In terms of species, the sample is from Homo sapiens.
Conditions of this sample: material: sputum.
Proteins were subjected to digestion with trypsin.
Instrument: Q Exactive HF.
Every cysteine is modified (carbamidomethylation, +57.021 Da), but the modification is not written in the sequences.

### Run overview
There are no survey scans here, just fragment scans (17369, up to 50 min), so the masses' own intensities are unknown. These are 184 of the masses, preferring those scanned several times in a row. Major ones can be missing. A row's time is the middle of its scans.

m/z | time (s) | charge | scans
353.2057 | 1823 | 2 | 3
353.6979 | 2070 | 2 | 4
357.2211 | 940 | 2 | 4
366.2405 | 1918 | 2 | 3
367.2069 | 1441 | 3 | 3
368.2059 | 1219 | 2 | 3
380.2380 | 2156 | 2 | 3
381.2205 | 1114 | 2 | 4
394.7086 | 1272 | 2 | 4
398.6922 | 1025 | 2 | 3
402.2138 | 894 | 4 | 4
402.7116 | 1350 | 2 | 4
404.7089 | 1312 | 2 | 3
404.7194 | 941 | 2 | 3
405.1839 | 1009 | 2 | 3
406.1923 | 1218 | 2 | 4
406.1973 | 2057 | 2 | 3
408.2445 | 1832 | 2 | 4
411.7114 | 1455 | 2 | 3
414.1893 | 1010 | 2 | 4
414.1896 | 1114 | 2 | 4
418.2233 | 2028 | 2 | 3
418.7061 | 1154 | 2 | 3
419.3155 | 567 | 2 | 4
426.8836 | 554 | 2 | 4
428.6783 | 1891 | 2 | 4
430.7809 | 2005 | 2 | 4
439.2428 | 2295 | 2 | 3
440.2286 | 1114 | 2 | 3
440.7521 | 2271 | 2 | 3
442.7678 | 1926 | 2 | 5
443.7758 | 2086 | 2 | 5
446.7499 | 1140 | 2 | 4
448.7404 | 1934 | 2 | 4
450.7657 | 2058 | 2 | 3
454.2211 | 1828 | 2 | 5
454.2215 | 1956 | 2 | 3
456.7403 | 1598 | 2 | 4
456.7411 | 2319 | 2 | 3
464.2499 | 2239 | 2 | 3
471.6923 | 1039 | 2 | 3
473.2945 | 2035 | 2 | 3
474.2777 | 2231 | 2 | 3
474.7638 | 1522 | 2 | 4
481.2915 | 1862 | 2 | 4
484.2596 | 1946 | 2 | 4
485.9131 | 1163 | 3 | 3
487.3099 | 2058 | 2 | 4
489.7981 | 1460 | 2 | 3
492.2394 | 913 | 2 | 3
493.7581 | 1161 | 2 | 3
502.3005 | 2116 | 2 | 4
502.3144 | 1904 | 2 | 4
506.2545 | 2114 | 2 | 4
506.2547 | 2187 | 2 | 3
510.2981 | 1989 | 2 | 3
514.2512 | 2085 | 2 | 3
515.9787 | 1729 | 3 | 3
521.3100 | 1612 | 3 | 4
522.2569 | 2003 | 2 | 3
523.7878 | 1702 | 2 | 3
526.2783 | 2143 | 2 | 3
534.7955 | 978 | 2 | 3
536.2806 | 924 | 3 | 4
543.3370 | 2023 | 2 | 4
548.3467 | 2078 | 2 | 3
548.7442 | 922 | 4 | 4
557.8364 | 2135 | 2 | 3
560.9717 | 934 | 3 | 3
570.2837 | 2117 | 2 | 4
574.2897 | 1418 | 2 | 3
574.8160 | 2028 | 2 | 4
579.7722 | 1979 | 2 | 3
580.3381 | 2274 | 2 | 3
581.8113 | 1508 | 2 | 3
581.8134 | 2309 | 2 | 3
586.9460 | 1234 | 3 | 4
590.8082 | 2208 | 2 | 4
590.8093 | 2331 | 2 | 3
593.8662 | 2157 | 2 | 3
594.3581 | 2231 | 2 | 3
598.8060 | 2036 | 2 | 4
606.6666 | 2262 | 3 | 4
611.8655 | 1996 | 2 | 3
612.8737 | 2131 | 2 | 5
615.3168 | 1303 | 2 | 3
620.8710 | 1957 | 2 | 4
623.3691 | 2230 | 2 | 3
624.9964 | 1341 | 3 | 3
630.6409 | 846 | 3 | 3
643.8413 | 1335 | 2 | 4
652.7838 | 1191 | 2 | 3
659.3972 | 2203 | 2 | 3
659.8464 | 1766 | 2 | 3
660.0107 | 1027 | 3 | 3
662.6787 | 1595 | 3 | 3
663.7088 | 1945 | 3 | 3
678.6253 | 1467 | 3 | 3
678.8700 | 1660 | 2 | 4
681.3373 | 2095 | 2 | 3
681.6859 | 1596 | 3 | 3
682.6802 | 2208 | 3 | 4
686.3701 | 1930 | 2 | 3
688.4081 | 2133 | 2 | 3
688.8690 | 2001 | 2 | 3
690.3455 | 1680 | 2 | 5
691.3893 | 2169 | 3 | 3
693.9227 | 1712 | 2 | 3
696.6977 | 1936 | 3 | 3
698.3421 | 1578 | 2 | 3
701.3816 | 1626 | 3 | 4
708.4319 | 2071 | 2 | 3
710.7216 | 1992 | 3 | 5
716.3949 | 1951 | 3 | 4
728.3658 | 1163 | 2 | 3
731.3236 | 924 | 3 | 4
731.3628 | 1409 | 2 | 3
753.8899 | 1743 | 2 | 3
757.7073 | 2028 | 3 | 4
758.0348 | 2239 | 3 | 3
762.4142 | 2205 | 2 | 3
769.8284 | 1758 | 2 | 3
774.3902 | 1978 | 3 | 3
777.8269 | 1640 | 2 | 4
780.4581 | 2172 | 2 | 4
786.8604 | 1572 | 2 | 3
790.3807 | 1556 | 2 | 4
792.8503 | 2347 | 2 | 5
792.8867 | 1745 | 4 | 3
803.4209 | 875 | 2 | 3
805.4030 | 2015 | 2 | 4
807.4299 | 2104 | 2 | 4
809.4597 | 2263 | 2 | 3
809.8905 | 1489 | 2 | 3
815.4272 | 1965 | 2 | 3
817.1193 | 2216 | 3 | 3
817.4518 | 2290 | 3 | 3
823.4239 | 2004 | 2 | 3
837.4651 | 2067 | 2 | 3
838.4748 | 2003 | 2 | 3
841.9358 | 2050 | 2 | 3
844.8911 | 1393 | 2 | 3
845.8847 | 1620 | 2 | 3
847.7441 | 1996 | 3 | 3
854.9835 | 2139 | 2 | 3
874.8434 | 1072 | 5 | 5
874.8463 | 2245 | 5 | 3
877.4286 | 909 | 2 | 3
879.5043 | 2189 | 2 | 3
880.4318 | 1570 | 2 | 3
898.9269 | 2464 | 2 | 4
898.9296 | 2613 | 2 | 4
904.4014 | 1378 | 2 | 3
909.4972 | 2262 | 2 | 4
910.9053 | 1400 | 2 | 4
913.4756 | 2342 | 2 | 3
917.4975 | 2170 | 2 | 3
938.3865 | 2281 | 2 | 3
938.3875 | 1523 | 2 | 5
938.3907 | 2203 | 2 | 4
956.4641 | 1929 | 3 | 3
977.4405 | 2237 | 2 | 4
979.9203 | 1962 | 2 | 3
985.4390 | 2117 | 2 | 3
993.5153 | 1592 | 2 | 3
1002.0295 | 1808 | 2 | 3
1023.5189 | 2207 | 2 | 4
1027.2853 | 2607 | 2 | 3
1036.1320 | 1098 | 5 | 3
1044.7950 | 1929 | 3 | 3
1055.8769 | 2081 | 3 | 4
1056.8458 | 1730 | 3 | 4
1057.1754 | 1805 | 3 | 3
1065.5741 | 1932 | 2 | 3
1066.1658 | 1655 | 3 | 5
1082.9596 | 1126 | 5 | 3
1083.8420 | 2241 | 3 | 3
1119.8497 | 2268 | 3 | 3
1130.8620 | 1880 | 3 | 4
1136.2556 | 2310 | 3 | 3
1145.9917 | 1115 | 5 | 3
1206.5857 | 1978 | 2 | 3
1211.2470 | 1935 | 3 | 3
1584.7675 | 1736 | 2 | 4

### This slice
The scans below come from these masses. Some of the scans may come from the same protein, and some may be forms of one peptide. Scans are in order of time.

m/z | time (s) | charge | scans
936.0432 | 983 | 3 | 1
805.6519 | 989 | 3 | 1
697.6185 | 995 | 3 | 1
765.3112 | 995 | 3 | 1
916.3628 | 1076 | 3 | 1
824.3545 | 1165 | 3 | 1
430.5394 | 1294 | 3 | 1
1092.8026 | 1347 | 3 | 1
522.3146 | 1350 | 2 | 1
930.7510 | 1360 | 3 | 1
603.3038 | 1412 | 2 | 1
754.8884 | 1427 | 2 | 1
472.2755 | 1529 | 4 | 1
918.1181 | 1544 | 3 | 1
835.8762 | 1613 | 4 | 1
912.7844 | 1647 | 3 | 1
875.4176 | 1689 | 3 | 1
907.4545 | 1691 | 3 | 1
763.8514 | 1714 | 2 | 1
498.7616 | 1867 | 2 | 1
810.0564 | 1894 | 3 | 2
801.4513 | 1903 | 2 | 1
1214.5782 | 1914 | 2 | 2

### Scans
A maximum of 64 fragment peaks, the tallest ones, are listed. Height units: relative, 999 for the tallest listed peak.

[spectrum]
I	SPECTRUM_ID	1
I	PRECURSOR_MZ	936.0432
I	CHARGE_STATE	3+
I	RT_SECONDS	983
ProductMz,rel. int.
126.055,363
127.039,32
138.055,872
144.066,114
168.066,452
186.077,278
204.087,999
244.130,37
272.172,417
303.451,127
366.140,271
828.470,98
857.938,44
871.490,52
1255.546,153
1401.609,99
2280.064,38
Peptide: unknown

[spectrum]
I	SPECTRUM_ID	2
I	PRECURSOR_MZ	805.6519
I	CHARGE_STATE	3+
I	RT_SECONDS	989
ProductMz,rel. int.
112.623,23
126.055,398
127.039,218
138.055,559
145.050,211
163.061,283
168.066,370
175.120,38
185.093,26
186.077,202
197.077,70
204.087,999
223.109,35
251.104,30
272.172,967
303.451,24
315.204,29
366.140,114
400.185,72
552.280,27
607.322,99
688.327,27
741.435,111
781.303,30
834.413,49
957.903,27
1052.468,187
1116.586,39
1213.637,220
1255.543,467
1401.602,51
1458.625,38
Peptide: SYN(HexNAc2Hex5Fuc1)DSVDPR (prob. 0.90)
Fragment annotation:
mz,ion
175.12,y1
272.17,y2
688.33,y6
251.10,b2
781.30,b7
223.11,a2
138.06,oxonium HexNAc fragment
168.07,oxonium HexNAc-2H2O
186.08,oxonium HexNAc-H2O
204.09,oxonium HexNAc
366.14,oxonium HexHexNAc
1052.47,Y0
1255.54,Y1
1401.60,Y1+Fuc
1458.63,Y2

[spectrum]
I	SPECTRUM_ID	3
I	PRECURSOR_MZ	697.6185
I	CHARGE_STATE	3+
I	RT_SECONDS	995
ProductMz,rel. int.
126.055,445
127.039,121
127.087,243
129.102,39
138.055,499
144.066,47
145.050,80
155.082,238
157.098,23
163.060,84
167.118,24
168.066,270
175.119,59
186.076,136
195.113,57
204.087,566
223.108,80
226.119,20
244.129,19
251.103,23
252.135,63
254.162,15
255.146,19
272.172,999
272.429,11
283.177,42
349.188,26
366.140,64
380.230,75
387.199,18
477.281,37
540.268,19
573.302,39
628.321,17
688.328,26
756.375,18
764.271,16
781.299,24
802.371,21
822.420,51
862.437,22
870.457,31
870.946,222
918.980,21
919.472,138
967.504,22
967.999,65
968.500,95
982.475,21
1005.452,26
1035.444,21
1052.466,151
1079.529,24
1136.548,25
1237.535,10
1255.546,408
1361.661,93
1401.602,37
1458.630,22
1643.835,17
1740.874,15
Peptide: SYN(HexNAc2Hex3Fuc1)DSVDPR (prob. 0.90)
Fragment annotation:
mz,ion
175.12,y1
272.17,y2
387.20,y3
573.30,y5
688.33,y6
802.37,y7
251.10,b2
781.30,b7
254.16,y2-H2O
255.15,y2-NH3
764.27,b7-NH3
223.11,a2
138.06,oxonium HexNAc fragment
144.07,oxonium HexNAc fragment
168.07,oxonium HexNAc-2H2O
186.08,oxonium HexNAc-H2O
204.09,oxonium HexNAc
366.14,oxonium HexHexNAc
1052.47,Y0
1255.55,Y1
1401.60,Y1+Fuc
1458.63,Y2

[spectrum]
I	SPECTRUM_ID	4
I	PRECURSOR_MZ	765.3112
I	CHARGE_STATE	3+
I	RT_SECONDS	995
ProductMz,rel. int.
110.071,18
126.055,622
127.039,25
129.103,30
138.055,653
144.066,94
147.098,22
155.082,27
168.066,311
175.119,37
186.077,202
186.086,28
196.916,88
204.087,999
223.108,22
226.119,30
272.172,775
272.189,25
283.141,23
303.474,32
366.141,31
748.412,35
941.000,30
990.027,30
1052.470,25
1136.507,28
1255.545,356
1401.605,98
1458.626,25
Peptide: SYN(HexNAc3Hex3Fuc1)DSVDPR (prob. 0.90)
Fragment annotation:
mz,ion
175.12,y1
272.17,y2
223.11,a2
138.06,oxonium HexNAc fragment
144.07,oxonium HexNAc fragment
168.07,oxonium HexNAc-2H2O
186.08,oxonium HexNAc-H2O
204.09,oxonium HexNAc
366.14,oxonium HexHexNAc
1052.47,Y0
1255.55,Y1
1401.61,Y1+Fuc
1458.63,Y2

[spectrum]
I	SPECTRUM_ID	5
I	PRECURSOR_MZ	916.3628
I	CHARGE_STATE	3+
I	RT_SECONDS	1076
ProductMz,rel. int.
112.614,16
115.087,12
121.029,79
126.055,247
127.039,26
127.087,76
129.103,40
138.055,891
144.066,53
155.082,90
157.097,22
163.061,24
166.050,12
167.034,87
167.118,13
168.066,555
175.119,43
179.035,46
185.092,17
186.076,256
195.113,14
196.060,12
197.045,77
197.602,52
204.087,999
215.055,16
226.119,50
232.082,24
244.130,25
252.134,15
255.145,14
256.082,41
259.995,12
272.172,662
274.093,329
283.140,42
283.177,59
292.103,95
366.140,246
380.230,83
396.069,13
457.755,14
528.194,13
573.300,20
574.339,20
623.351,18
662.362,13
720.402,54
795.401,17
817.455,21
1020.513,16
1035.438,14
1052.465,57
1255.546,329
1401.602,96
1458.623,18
Peptide: SYN(HexNAc3Hex4Fuc1NeuAc1)DSVDPR (prob. 0.90)
Fragment annotation:
mz,ion
175.12,y1
272.17,y2
573.30,y5
255.15,y2-NH3
138.06,oxonium HexNAc fragment
144.07,oxonium HexNAc fragment
168.07,oxonium HexNAc-2H2O
186.08,oxonium HexNAc-H2O
204.09,oxonium HexNAc
274.09,oxonium NeuAc-H2O
292.10,oxonium NeuAc
366.14,oxonium HexHexNAc
528.19,oxonium Hex2HexNAc
1052.47,Y0
1255.55,Y1
1401.60,Y1+Fuc
1458.62,Y2

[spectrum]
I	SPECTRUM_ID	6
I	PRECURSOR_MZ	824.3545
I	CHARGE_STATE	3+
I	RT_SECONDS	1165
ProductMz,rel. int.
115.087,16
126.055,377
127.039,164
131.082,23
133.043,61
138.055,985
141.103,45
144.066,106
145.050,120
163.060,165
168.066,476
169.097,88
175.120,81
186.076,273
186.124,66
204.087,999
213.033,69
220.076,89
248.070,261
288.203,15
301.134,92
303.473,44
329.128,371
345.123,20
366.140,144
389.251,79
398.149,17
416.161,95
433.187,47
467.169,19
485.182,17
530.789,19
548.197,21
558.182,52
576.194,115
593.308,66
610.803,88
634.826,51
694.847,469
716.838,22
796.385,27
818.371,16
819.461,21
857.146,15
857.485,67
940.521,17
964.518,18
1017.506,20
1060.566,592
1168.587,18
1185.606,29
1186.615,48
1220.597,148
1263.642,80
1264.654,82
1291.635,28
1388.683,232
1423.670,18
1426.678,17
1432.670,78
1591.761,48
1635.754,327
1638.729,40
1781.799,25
Peptide: SCPACPGSN(HexNAc2Hex3Fuc1)ITIR (prob. 0.90)
Fragment annotation:
mz,ion
175.12,y1
288.20,y2
389.25,y3
857.49,y8
1185.61,y11
593.31,y11(2+)
248.07,b2
345.12,b3
416.16,b4
576.19,b5
186.12,y3-H2O(2+)
1168.59,y11-NH3
398.15,b4-H2O
558.18,b5-H2O
220.08,a2
548.20,a5
138.06,oxonium HexNAc fragment
144.07,oxonium HexNAc fragment
168.07,oxonium HexNAc-2H2O
186.08,oxonium HexNAc-H2O
204.09,oxonium HexNAc
366.14,oxonium HexHexNAc
716.84,Y0(2+)
818.37,Y1(2+)
1432.67,Y0
1635.75,Y1
1781.80,Y1+Fuc
141.10,int PA-CO
169.10,int PA
329.13,int CPA
133.04,imm(C(cam))

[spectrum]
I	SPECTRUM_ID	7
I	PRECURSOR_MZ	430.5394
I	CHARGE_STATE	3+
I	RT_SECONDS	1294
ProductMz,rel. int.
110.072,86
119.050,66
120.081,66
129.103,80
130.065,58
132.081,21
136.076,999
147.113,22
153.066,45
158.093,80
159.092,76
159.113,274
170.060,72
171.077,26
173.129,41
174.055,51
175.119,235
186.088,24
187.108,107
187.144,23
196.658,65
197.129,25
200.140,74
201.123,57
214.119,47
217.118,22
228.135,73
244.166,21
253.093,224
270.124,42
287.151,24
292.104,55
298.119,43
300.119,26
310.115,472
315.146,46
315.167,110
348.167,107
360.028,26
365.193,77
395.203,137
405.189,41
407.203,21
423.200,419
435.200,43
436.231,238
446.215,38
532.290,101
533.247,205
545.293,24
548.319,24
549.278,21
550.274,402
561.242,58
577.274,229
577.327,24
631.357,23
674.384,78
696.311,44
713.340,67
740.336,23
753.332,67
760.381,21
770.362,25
Peptide: DHGLPGYNAW(kyn)R (prob. 0.90)
Fragment annotation:
mz,ion
175.12,y1
365.19,y2
436.23,y3
550.27,y4
713.34,y5
770.36,y6
253.09,b2
310.12,b3
423.20,b4
577.27,b6
740.34,b7
158.09,y1-NH3
348.17,y2-NH3
533.25,y4-NH3
696.31,y5-NH3
753.33,y6-NH3
292.10,b3-H2O
405.19,b4-H2O
395.20,a4
549.28,a6
186.09,int NA
110.07,imm(H)
136.08,imm(Y)
159.09,imm(W)

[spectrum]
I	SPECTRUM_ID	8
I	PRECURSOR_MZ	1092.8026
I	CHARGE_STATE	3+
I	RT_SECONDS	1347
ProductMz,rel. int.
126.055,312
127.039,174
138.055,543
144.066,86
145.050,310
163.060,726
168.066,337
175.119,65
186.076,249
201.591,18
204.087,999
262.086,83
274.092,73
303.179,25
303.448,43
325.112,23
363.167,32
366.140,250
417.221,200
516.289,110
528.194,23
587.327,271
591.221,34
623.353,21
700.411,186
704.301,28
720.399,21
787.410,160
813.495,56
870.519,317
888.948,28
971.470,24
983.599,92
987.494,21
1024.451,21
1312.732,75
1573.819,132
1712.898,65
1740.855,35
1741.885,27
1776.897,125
Peptide: N(HexNAc2Hex8)M(ox)SNQLGLLAVNQR (prob. 0.90)
Fragment annotation:
mz,ion
175.12,y1
303.18,y2
417.22,y3
516.29,y4
587.33,y5
700.41,y6
813.50,y7
870.52,y8
983.60,y9
1312.73,y12
262.09,b2
591.22,b5
704.30,b6
987.49,b9
138.06,oxonium HexNAc fragment
144.07,oxonium HexNAc fragment
168.07,oxonium HexNAc-2H2O
186.08,oxonium HexNAc-H2O
204.09,oxonium HexNAc
366.14,oxonium HexHexNAc
528.19,oxonium Hex2HexNAc
787.41,Y0(2+)
888.95,Y1(2+)
1573.82,Y0
1776.90,Y1

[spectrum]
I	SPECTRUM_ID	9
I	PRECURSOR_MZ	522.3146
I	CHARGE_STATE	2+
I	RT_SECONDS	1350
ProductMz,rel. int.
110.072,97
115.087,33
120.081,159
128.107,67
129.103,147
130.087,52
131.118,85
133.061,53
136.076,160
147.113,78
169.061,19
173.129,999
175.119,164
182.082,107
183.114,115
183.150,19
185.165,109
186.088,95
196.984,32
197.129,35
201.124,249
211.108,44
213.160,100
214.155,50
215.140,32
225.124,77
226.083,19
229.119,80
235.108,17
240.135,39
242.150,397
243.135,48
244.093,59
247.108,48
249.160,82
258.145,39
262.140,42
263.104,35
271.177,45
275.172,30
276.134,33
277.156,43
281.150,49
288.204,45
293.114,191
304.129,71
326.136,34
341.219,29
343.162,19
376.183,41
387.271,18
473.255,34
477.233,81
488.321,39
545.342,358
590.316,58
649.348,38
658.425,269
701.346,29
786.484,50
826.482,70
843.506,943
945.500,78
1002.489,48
Peptide: TVGQLGTVLR (prob. 0.99)
Fragment annotation:
mz,ion
175.12,y1
288.20,y2
387.27,y3
488.32,y4
545.34,y5
658.43,y6
786.48,y7
843.51,y8
201.12,b2
258.15,b3
271.18,y2-NH3
826.48,y8-NH3
183.11,b2-H2O
240.14,b3-H2O
173.13,a2
185.17,int VL-CO
186.09,int GQ
213.16,int VL
214.16,int QL-CO
242.15,int QL

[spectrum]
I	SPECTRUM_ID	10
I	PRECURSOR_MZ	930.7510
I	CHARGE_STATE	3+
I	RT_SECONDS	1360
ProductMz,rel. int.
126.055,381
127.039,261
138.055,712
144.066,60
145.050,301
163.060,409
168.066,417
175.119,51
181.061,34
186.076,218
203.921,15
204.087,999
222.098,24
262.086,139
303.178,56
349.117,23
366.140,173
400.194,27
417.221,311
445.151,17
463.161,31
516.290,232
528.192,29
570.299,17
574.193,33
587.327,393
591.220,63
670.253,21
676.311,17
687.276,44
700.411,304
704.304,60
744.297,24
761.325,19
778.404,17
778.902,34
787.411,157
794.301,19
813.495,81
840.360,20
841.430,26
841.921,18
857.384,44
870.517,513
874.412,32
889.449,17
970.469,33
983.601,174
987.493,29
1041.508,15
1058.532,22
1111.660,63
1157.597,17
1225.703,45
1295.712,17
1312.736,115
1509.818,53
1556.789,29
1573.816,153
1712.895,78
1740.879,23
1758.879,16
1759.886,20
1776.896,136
Peptide: N(HexNAc2Hex5)M(ox)SNQLGLLAVNQR (prob. 0.90)
Fragment annotation:
mz,ion
175.12,y1
303.18,y2
417.22,y3
516.29,y4
587.33,y5
700.41,y6
813.50,y7
870.52,y8
983.60,y9
1111.66,y10
1225.70,y11
1312.74,y12
262.09,b2
349.12,b3
463.16,b4
591.22,b5
704.30,b6
761.33,b7
874.41,b8
987.49,b9
1058.53,b10
1157.60,b11
400.19,y3-NH3
570.30,y5-NH3
1295.71,y12-NH3
445.15,b4-H2O
574.19,b5-NH3
687.28,b6-NH3
744.30,b7-NH3
857.38,b8-NH3
970.47,b9-NH3
1041.51,b10-NH3
676.31,a6
138.06,oxonium HexNAc fragment
144.07,oxonium HexNAc fragment
168.07,oxonium HexNAc-2H2O
186.08,oxonium HexNAc-H2O
204.09,oxonium HexNAc
366.14,oxonium HexHexNAc
528.19,oxonium Hex2HexNAc
787.41,Y0(2+)
1573.82,Y0
1776.90,Y1

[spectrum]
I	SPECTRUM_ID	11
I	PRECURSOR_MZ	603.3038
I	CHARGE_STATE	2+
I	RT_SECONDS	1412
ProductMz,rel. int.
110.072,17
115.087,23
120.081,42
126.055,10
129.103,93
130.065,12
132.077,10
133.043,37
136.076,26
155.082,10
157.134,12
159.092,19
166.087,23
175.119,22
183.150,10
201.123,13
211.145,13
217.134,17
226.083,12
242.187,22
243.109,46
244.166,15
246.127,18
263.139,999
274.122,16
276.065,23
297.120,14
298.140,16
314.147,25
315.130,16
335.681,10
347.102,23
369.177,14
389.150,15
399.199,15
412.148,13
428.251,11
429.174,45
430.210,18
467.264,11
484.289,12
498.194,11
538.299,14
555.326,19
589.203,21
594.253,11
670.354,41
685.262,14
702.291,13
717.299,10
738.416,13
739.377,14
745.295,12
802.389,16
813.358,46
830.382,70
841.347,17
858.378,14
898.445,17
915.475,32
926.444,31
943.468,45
Peptide: IKNQADCIPF (prob. 0.99)
Fragment annotation:
mz,ion
166.09,y1
263.14,y2
242.19,b2
484.29,b4
555.33,b5
670.35,b6
335.68,b6(2+)
830.38,b7
943.47,b8
467.26,b4-NH3
538.30,b5-NH3
813.36,b7-NH3
926.44,b8-NH3
802.39,a7
915.48,a8
183.15,int IP-CO
211.15,int IP
243.11,int NQ
246.13,int CI-CO
274.12,int CI
276.07,int DC
314.15,int NQA
315.13,int QAD
347.10,int ADC
389.15,int DCI
429.17,int NQAD
120.08,imm(F)
133.04,imm(C(cam))

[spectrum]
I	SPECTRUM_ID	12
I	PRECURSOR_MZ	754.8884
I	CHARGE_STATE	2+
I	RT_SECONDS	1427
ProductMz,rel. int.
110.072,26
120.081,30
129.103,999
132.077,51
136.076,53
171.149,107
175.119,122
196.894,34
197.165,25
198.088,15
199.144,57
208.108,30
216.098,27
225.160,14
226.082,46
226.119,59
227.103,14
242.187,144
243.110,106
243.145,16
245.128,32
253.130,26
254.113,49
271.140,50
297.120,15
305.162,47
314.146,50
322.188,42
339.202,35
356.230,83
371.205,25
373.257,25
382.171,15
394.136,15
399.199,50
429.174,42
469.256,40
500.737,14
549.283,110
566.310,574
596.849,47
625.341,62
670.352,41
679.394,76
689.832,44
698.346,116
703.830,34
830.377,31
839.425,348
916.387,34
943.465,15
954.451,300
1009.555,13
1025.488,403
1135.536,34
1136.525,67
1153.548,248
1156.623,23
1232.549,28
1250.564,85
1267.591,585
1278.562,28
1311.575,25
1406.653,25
Relative to scan 11, the neutral mass is about 303.17 Da heavier. Shared peaks include scan 11's b2, b6, b7 and b8. Shifted by that mass: scan 11's y1 to 469.26 (y3 here), y2 to 566.31 (y4 here).
Peptide: IKNQADCIPFFR (prob. 0.99)
Fragment annotation:
mz,ion
175.12,y1
322.19,y2
469.26,y3
566.31,y4
679.39,y5
839.43,y6
954.45,y7
1025.49,y8
1153.55,y9
1267.59,y10
698.35,y11(2+)
242.19,b2
356.23,b3
670.35,b6
830.38,b7
943.47,b8
305.16,y2-NH3
549.28,y4-NH3
1135.54,y9-H2O
1136.53,y9-NH3
1250.56,y10-NH3
689.83,y11-NH3(2+)
225.16,b2-NH3
339.20,b3-NH3
243.11,int NQ
243.15,int KN
245.13,int PF
314.15,int NQA
371.21,int KNQ
429.17,int NQAD
120.08,imm(F)

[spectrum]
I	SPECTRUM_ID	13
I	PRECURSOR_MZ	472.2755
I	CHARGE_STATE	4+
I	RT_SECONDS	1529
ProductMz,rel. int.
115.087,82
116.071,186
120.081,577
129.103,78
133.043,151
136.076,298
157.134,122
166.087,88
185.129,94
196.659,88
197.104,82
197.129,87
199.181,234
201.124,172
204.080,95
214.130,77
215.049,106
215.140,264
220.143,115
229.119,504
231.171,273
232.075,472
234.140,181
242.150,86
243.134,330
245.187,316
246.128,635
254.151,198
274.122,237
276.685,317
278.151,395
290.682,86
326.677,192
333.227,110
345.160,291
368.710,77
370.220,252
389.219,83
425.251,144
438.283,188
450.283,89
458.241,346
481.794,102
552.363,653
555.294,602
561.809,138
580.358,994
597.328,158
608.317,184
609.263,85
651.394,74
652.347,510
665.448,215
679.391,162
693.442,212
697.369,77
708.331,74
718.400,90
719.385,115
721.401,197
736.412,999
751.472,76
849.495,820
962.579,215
Peptide: GRVGPLLACIIGTQFRK (prob. 0.99)
Fragment annotation:
mz,ion
450.28,y3
679.39,y5
736.41,y6
368.71,y6(2+)
849.50,y7
425.25,y7(2+)
962.58,y8
481.79,y8(2+)
561.81,y9(2+)
597.33,y10(2+)
214.13,b2
370.22,b4
234.14,b5(2+)
580.36,b6
290.68,b6(2+)
693.44,b7
129.10,y1-H2O
718.40,y6-H2O
719.39,y6-NH3
197.10,b2-NH3
552.36,a6
665.45,a7
254.15,int VGP
345.16,int LAC
458.24,int LLAC
555.29,int PLLAC
120.08,imm(F)
133.04,imm(C(cam))

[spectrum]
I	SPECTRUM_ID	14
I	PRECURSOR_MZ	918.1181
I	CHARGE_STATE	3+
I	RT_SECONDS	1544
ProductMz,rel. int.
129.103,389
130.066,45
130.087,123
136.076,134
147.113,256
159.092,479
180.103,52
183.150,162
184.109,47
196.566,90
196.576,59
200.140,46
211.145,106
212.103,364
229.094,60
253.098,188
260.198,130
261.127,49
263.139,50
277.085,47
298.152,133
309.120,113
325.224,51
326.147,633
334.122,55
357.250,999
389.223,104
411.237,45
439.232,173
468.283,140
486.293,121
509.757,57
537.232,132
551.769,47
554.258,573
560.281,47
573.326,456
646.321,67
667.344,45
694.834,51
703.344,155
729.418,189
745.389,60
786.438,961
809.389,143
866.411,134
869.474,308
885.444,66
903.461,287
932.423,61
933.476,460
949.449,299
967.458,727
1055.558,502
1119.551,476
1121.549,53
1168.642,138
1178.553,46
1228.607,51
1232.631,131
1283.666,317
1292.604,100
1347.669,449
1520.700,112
Peptide: KLM(ox)EQYGTPNNIDIWM(ox)GGVSEPLK (prob. 0.99)
Fragment annotation:
mz,ion
147.11,y1
260.20,y2
357.25,y3
486.29,y4
573.33,y5
729.42,y7
786.44,y8
933.48,y9
1119.55,y10
560.28,y10(2+)
1232.63,y11
1347.67,y12
389.22,b3
646.32,b5
809.39,b6
866.41,b7
967.46,b8
1178.55,b10
1292.60,b11
703.34,b12(2+)
1520.70,b13
129.10,y1-H2O
130.09,y1-NH3
468.28,y4-H2O
869.47,y9-CH4SO
1055.56,y10-CH4SO
551.77,y10-NH3(2+)
1168.64,y11-CH4SO
1283.67,y12-CH4SO
325.22,b3-CH4SO
745.39,b6-CH4SO
903.46,b8-CH4SO
949.45,b8-H2O
694.83,b12-NH3(2+)
183.15,int PL-CO
184.11,int PN-CO
211.15,int PL
212.10,int PN
229.09,int NN
261.13,int LM(ox)
277.09,int M(ox)E
326.15,int PNN
334.12,int WM(ox)
439.23,int PNNI
554.26,int PNNID
667.34,int PNNIDI
136.08,imm(Y)
159.09,imm(W)

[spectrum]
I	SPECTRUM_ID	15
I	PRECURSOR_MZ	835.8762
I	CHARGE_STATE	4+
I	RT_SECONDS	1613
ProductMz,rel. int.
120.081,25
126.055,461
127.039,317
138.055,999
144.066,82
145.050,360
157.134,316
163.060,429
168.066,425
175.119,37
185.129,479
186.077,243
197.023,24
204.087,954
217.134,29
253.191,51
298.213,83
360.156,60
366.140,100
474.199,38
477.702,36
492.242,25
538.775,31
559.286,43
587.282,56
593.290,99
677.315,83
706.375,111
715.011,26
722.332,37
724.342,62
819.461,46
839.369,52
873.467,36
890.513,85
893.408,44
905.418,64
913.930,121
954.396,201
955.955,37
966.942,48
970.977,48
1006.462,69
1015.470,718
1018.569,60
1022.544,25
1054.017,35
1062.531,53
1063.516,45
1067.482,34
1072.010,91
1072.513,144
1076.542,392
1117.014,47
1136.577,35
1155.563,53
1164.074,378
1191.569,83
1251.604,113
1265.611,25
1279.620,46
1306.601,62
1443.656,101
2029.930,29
Peptide: ALLPFDNLHDDPCLLTN(HexNAc2Hex5)R (prob. 0.90)
Fragment annotation:
mz,ion
175.12,y1
873.47,y7
913.93,y15(2+)
185.13,b2
298.21,b3
1136.58,b10
1251.60,b11
905.42,y15-NH3(2+)
157.13,a2
138.06,oxonium HexNAc fragment
144.07,oxonium HexNAc fragment
168.07,oxonium HexNAc-2H2O
186.08,oxonium HexNAc-H2O
204.09,oxonium HexNAc
366.14,oxonium HexHexNAc
1062.53,Y0(2+)
1164.07,Y1(2+)
1265.61,Y2(2+)
360.16,int PFD
474.20,int PFDN
587.28,int PFDNL
724.34,int PFDNLH
120.08,imm(F)

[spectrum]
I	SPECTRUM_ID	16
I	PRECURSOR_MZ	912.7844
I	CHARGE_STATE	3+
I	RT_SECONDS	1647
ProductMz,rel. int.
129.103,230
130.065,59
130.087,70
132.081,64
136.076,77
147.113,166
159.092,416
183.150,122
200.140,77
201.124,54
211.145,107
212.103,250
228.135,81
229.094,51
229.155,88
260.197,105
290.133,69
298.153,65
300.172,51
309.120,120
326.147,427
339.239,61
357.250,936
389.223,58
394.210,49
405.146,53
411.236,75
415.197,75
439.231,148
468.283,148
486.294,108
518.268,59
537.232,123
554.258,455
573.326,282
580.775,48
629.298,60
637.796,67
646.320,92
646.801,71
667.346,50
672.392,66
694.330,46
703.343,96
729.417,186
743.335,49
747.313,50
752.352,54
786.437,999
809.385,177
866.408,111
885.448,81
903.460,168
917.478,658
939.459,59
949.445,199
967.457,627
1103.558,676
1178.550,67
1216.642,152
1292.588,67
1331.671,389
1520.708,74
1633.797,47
Compared with scan 14, the neutral mass is about 16.00 Da lighter. Recurring here: that scan's b13, y1, y2, y3, y4, y5, y7 and y8. Shifted by that mass: that scan's y9 to 917.48, y10 to 1103.56, y11 to 1216.64, y12 to 1331.67.
Peptide: KLM(ox)EQYGTPNNIDIWMGGVSEPLK (prob. 0.99)
Fragment annotation:
mz,ion
147.11,y1
260.20,y2
357.25,y3
486.29,y4
573.33,y5
672.39,y6
729.42,y7
786.44,y8
917.48,y9
1103.56,y10
1216.64,y11
1331.67,y12
885.45,y16(2+)
389.22,b3
518.27,b4
646.32,b5
809.39,b6
866.41,b7
967.46,b8
1178.55,b10
1292.59,b11
646.80,b11(2+)
703.34,b12(2+)
1520.71,b13
1633.80,b14
129.10,y1-H2O
130.09,y1-NH3
339.24,y3-H2O
468.28,y4-H2O
629.30,b5-NH3
903.46,b8-CH4SO
949.45,b8-H2O
580.78,b10-H2O(2+)
637.80,b11-H2O(2+)
939.46,a8
183.15,int PL-CO
200.14,int NI-CO
211.15,int PL
212.10,int PN
228.14,int NI
229.09,int NN
300.17,int IW
326.15,int PNN
405.15,int M(ox)EQ
415.20,int DIW
439.23,int PNNI
554.26,int PNNID
667.35,int PNNIDI
136.08,imm(Y)
159.09,imm(W)

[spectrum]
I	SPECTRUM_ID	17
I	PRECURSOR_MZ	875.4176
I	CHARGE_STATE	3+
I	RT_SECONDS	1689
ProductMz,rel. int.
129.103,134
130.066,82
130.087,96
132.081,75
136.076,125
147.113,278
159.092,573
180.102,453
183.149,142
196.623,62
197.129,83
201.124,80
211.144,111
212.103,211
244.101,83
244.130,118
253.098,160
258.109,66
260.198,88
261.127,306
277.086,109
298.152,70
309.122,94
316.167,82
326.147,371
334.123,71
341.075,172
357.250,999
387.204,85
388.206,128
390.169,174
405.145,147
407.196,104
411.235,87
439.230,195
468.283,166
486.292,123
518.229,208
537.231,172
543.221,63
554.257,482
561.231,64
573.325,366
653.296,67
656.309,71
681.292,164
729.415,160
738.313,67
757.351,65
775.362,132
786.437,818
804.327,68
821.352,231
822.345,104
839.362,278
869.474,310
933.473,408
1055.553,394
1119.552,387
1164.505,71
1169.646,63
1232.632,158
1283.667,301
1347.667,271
Against scan 16, the neutral mass is about 112.10 Da lighter. The peaks in common include scan 16's y1, y2, y3, y4, y5, y7 and y8.
Peptide: LM(ox)EQYGTPNNIDIWM(ox)GGVSEPLK (prob. 0.99)
Fragment annotation:
mz,ion
147.11,y1
260.20,y2
357.25,y3
486.29,y4
573.33,y5
729.42,y7
786.44,y8
933.47,y9
1119.55,y10
1232.63,y11
1347.67,y12
261.13,b2
390.17,b3
518.23,b4
681.29,b5
738.31,b6
839.36,b7
1164.51,b10
129.10,y1-H2O
130.09,y1-NH3
468.28,y4-H2O
869.47,y9-CH4SO
1055.55,y10-CH4SO
1283.67,y12-CH4SO
197.13,b2-CH4SO
775.36,b7-CH4SO
821.35,b7-H2O
653.30,a5
183.15,int PL-CO
211.14,int PL
212.10,int PN
244.13,int GVS
258.11,int EQ
277.09,int M(ox)E
326.15,int PNN
334.12,int WM(ox)
405.15,int M(ox)EQ
439.23,int PNNI
554.26,int PNNID
136.08,imm(Y)
159.09,imm(W)

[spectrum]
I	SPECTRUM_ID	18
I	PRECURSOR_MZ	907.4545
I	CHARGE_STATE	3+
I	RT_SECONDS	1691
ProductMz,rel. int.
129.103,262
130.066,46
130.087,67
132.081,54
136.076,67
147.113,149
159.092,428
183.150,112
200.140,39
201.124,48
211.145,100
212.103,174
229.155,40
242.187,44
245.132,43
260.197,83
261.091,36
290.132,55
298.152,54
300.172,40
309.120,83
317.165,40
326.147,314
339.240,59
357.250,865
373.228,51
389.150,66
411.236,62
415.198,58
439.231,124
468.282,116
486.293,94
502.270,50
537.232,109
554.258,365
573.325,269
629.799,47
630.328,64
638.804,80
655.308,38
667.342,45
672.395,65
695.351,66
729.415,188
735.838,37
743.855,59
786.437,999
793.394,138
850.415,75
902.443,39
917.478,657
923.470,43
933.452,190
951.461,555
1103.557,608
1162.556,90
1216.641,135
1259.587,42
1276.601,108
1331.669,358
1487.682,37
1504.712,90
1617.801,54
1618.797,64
Against scan 16, the neutral mass is about 15.99 Da lighter. Recurring here: that scan's y5, y6, y7, y8, y9, y10, y11 and y12. Moved by the same mass: scan 16's b3 to 373.23, b4 to 502.27, b5 to 630.33, b6 to 793.39, b7 to 850.42.
Peptide: KLMEQYGTPNNIDIWMGGVSEPLK (prob. 0.99)
Fragment annotation:
mz,ion
147.11,y1
260.20,y2
357.25,y3
486.29,y4
573.33,y5
672.40,y6
729.42,y7
786.44,y8
917.48,y9
1103.56,y10
1216.64,y11
1331.67,y12
242.19,b2
373.23,b3
502.27,b4
630.33,b5
793.39,b6
850.42,b7
951.46,b8
1162.56,b10
1276.60,b11
638.80,b11(2+)
695.35,b12(2+)
1504.71,b13
1617.80,b14
902.44,b15(2+)
129.10,y1-H2O
130.09,y1-NH3
339.24,y3-H2O
468.28,y4-H2O
933.45,b8-H2O
629.80,b11-H2O(2+)
1487.68,b13-NH3
743.86,b13-H2O(2+)
923.47,a8
183.15,int PL-CO
211.15,int PL
212.10,int PN
245.13,int LM
261.09,int ME
300.17,int IW
326.15,int PNN
389.15,int MEQ
415.20,int DIW
439.23,int PNNI
554.26,int PNNID
667.34,int PNNIDI
136.08,imm(Y)
159.09,imm(W)
1618.80,b14 13C

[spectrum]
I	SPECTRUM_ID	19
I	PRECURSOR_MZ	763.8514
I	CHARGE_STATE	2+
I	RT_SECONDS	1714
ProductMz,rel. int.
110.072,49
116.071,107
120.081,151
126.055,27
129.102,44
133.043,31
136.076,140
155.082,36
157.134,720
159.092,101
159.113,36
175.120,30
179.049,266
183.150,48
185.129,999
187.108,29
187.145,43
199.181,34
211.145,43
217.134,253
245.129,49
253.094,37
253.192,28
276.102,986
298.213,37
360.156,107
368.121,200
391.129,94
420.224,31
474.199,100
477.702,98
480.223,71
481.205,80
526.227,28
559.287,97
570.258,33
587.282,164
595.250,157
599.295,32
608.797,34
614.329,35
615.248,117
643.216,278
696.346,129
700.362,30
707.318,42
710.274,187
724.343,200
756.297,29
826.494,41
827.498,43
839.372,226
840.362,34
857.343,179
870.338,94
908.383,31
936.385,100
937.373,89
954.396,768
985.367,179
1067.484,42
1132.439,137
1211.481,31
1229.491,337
Peptide: ALLPFDNLHDDPC (prob. 0.99)
Fragment annotation:
mz,ion
179.05,y1
276.10,y2
391.13,y3
643.22,y5
756.30,y6
870.34,y7
985.37,y8
1132.44,y9
1229.49,y10
615.25,y10(2+)
185.13,b2
298.21,b3
1211.48,y10-H2O
157.13,a2
183.15,int LP-CO
211.15,int LP
217.13,int PF-CO
245.13,int PF
253.09,int HD
360.16,int PFD
368.12,int HDD
474.20,int PFDN
480.22,int DNLH
481.21,int LHDD
587.28,int PFDNL
724.34,int PFDNLH
110.07,imm(H)
120.08,imm(F)
133.04,imm(C(cam))

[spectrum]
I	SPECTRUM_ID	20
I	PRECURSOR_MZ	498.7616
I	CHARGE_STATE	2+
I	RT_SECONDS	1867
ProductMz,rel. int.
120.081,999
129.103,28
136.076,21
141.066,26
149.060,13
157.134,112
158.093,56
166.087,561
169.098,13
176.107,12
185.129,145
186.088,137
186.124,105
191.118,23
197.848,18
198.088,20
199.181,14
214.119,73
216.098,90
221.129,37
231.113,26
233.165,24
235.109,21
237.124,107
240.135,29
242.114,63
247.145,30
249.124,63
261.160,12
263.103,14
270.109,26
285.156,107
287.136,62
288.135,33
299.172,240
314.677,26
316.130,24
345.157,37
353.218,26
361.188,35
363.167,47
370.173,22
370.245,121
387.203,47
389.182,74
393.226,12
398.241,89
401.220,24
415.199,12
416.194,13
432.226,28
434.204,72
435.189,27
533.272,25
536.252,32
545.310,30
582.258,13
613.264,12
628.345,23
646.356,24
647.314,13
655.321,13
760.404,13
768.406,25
Peptide: IANVFTNAF (prob. 0.99)
Fragment annotation:
mz,ion
166.09,y1
237.12,y2
185.13,b2
299.17,b3
398.24,b4
545.31,b5
646.36,b6
760.40,b7
434.20,y4-H2O
435.19,y4-NH3
582.26,y5-NH3
628.35,b6-H2O
157.13,a2
370.25,a4
158.09,int AN-CO
186.09,int AN
186.12,int NV-CO
198.09,int TN-H2O
214.12,int NV
216.10,int TN
221.13,int FT-CO
231.11,int FT-H2O
247.15,int VF
249.12,int FT
285.16,int ANV
287.14,int TNA
345.16,int FTN-H2O
361.19,int NVF
363.17,int FTN
432.23,int ANVF
120.08,imm(F)

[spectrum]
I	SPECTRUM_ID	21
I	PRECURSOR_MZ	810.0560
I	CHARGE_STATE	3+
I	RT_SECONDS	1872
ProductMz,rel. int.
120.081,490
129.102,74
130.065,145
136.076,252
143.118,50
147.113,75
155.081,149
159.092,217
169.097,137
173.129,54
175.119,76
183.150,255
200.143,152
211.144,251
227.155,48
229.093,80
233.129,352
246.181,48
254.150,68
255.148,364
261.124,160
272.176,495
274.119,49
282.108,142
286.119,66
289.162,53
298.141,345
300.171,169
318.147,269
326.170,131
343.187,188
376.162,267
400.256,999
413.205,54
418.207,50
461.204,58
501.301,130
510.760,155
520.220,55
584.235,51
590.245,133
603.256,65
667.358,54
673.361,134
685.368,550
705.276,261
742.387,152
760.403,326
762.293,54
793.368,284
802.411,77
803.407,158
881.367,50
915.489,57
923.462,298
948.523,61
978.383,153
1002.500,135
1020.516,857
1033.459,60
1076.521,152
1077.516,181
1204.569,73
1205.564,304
Peptide: WLPAEYEDGFSLPYGW(ox)TPGVK (prob. 0.40)
Fragment annotation:
mz,ion
147.11,y1
246.18,y2
400.26,y4
501.30,y5
760.40,y7
923.46,y8
1020.52,y9
510.76,y9(2+)
300.17,b2
129.10,y1-H2O
685.37,y6-H2O
343.19,y6-H2O(2+)
742.39,y7-H2O
1002.50,y9-H2O
272.18,a2
155.08,int PG
169.10,int PA
183.15,int LP-CO
211.14,int LP
233.13,int PY-CO
254.15,int PGV
261.12,int PY
298.14,int PAE
318.15,int PYG
461.20,int PAEY
520.22,int PYGW(ox)
590.25,int PAEYE
705.28,int PAEYED
120.08,imm(F)
136.08,imm(Y)
159.09,imm(W)

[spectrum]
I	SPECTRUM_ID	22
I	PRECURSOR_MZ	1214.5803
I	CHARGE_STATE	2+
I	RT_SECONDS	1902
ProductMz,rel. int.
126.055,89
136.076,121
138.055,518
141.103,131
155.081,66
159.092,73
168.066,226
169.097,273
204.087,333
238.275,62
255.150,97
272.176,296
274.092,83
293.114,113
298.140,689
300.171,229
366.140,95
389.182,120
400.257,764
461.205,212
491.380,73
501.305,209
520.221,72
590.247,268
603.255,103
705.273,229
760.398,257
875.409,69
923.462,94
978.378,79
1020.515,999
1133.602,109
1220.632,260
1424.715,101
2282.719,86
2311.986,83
Peptide: WLPAEYEDGFSLPYGW(ox)TPGVK (prob. 0.40)
Fragment annotation:
mz,ion
400.26,y4
501.31,y5
760.40,y7
923.46,y8
1020.52,y9
1133.60,y10
1220.63,y11
1424.72,y13
300.17,b2
272.18,a2
141.10,int PA-CO
155.08,int PG
169.10,int PA
293.11,int EY
298.14,int PAE
461.21,int PAEY
520.22,int PYGW(ox)
590.25,int PAEYE
705.27,int PAEYED
136.08,imm(Y)
159.09,imm(W)

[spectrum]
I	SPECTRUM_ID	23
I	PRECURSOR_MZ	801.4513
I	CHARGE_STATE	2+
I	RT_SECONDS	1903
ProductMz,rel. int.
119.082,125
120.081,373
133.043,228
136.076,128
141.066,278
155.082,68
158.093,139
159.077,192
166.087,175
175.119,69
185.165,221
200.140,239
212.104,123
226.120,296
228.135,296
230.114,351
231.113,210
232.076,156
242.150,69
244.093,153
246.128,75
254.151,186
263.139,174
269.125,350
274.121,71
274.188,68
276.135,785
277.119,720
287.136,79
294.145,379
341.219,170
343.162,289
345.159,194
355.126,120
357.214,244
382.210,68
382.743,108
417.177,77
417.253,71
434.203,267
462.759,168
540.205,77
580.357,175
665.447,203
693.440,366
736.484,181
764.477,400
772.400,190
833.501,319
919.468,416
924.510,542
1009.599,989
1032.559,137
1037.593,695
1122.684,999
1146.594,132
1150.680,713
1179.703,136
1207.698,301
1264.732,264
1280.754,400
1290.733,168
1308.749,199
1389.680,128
Peptide: GRVGPLLACIIGTQF (prob. 0.90)
Fragment annotation:
mz,ion
166.09,y1
294.15,y2
580.36,b6
693.44,b7
764.48,b8
382.74,b8(2+)
924.51,b9
462.76,b9(2+)
1037.59,b10
1150.68,b11
1207.70,b12
1308.75,b13
276.14,y2-H2O
277.12,y2-NH3
434.20,y4-H2O
1290.73,b13-H2O
665.45,a7
736.48,a8
1009.60,a10
1122.68,a11
1179.70,a12
1280.75,a13
254.15,int VGP
269.13,int GTQ-H2O
287.14,int GTQ
345.16,int LAC
120.08,imm(F)
133.04,imm(C(cam))

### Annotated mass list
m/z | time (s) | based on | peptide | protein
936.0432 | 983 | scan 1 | not assigned | -
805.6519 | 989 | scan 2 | SYN(HexNAc2Hex5Fuc1)DSVDPR | MPO
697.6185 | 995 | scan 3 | SYN(HexNAc2Hex3Fuc1)DSVDPR | MPO
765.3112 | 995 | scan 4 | SYN(HexNAc3Hex3Fuc1)DSVDPR | MPO
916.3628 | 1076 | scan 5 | SYN(HexNAc3Hex4Fuc1NeuAc1)DSVDPR | MPO
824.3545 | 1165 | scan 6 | SCPACPGSN(HexNAc2Hex3Fuc1)ITIR | MPO
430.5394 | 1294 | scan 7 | DHGLPGYNAW(kyn)R | MPO (or a close relative)
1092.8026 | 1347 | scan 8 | N(HexNAc2Hex8)M(ox)SNQLGLLAVNQR | MPO
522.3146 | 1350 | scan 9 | TVGQLGTVLR | MPO
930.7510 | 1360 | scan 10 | N(HexNAc2Hex5)M(ox)SNQLGLLAVNQR | MPO
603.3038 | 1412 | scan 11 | IKNQADCIPF | MPO
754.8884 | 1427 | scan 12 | IKNQADCIPFFR | MPO
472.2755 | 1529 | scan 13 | GRVGPLLACIIGTQFRK | MPO
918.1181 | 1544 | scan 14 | KLM(ox)EQYGTPNNIDIWM(ox)GGVSEPLK | MPO
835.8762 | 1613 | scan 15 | ALLPFDNLHDDPCLLTN(HexNAc2Hex5)R | MPO (or a close relative)
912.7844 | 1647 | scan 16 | KLM(ox)EQYGTPNNIDIWMGGVSEPLK | MPO
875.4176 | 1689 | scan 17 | LM(ox)EQYGTPNNIDIWM(ox)GGVSEPLK | MPO
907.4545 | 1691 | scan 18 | KLMEQYGTPNNIDIWMGGVSEPLK | MPO
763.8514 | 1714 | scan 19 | ALLPFDNLHDDPC | MPO (or a close relative)
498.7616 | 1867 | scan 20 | IANVFTNAF | MPO
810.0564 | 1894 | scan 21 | WLPAEYEDGFSLPYGW(ox)TPGVK (only a guess) | MPO, if the peptide is right
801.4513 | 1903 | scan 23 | GRVGPLLACIIGTQF | MPO
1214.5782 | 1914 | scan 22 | WLPAEYEDGFSLPYGW(ox)TPGVK (only a guess) | MPO, if the peptide is right

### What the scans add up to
- Scans 2, 3, 4, 5, 6, 7, 8, 9, 10, 11, 12, 13, 14, 15, 16, 17, 18, 19, 20 and 23: 14 peptides of Myeloperoxidase (MPO, P05164). These scans cover residues 303-327, 355-368, 375-392, 481-498, 593-603, 613-622, 629-652 and 655-671 of its 745 residues. 3 of the peptides could also come from a close relative. Scans 21 and 22 may belong here too.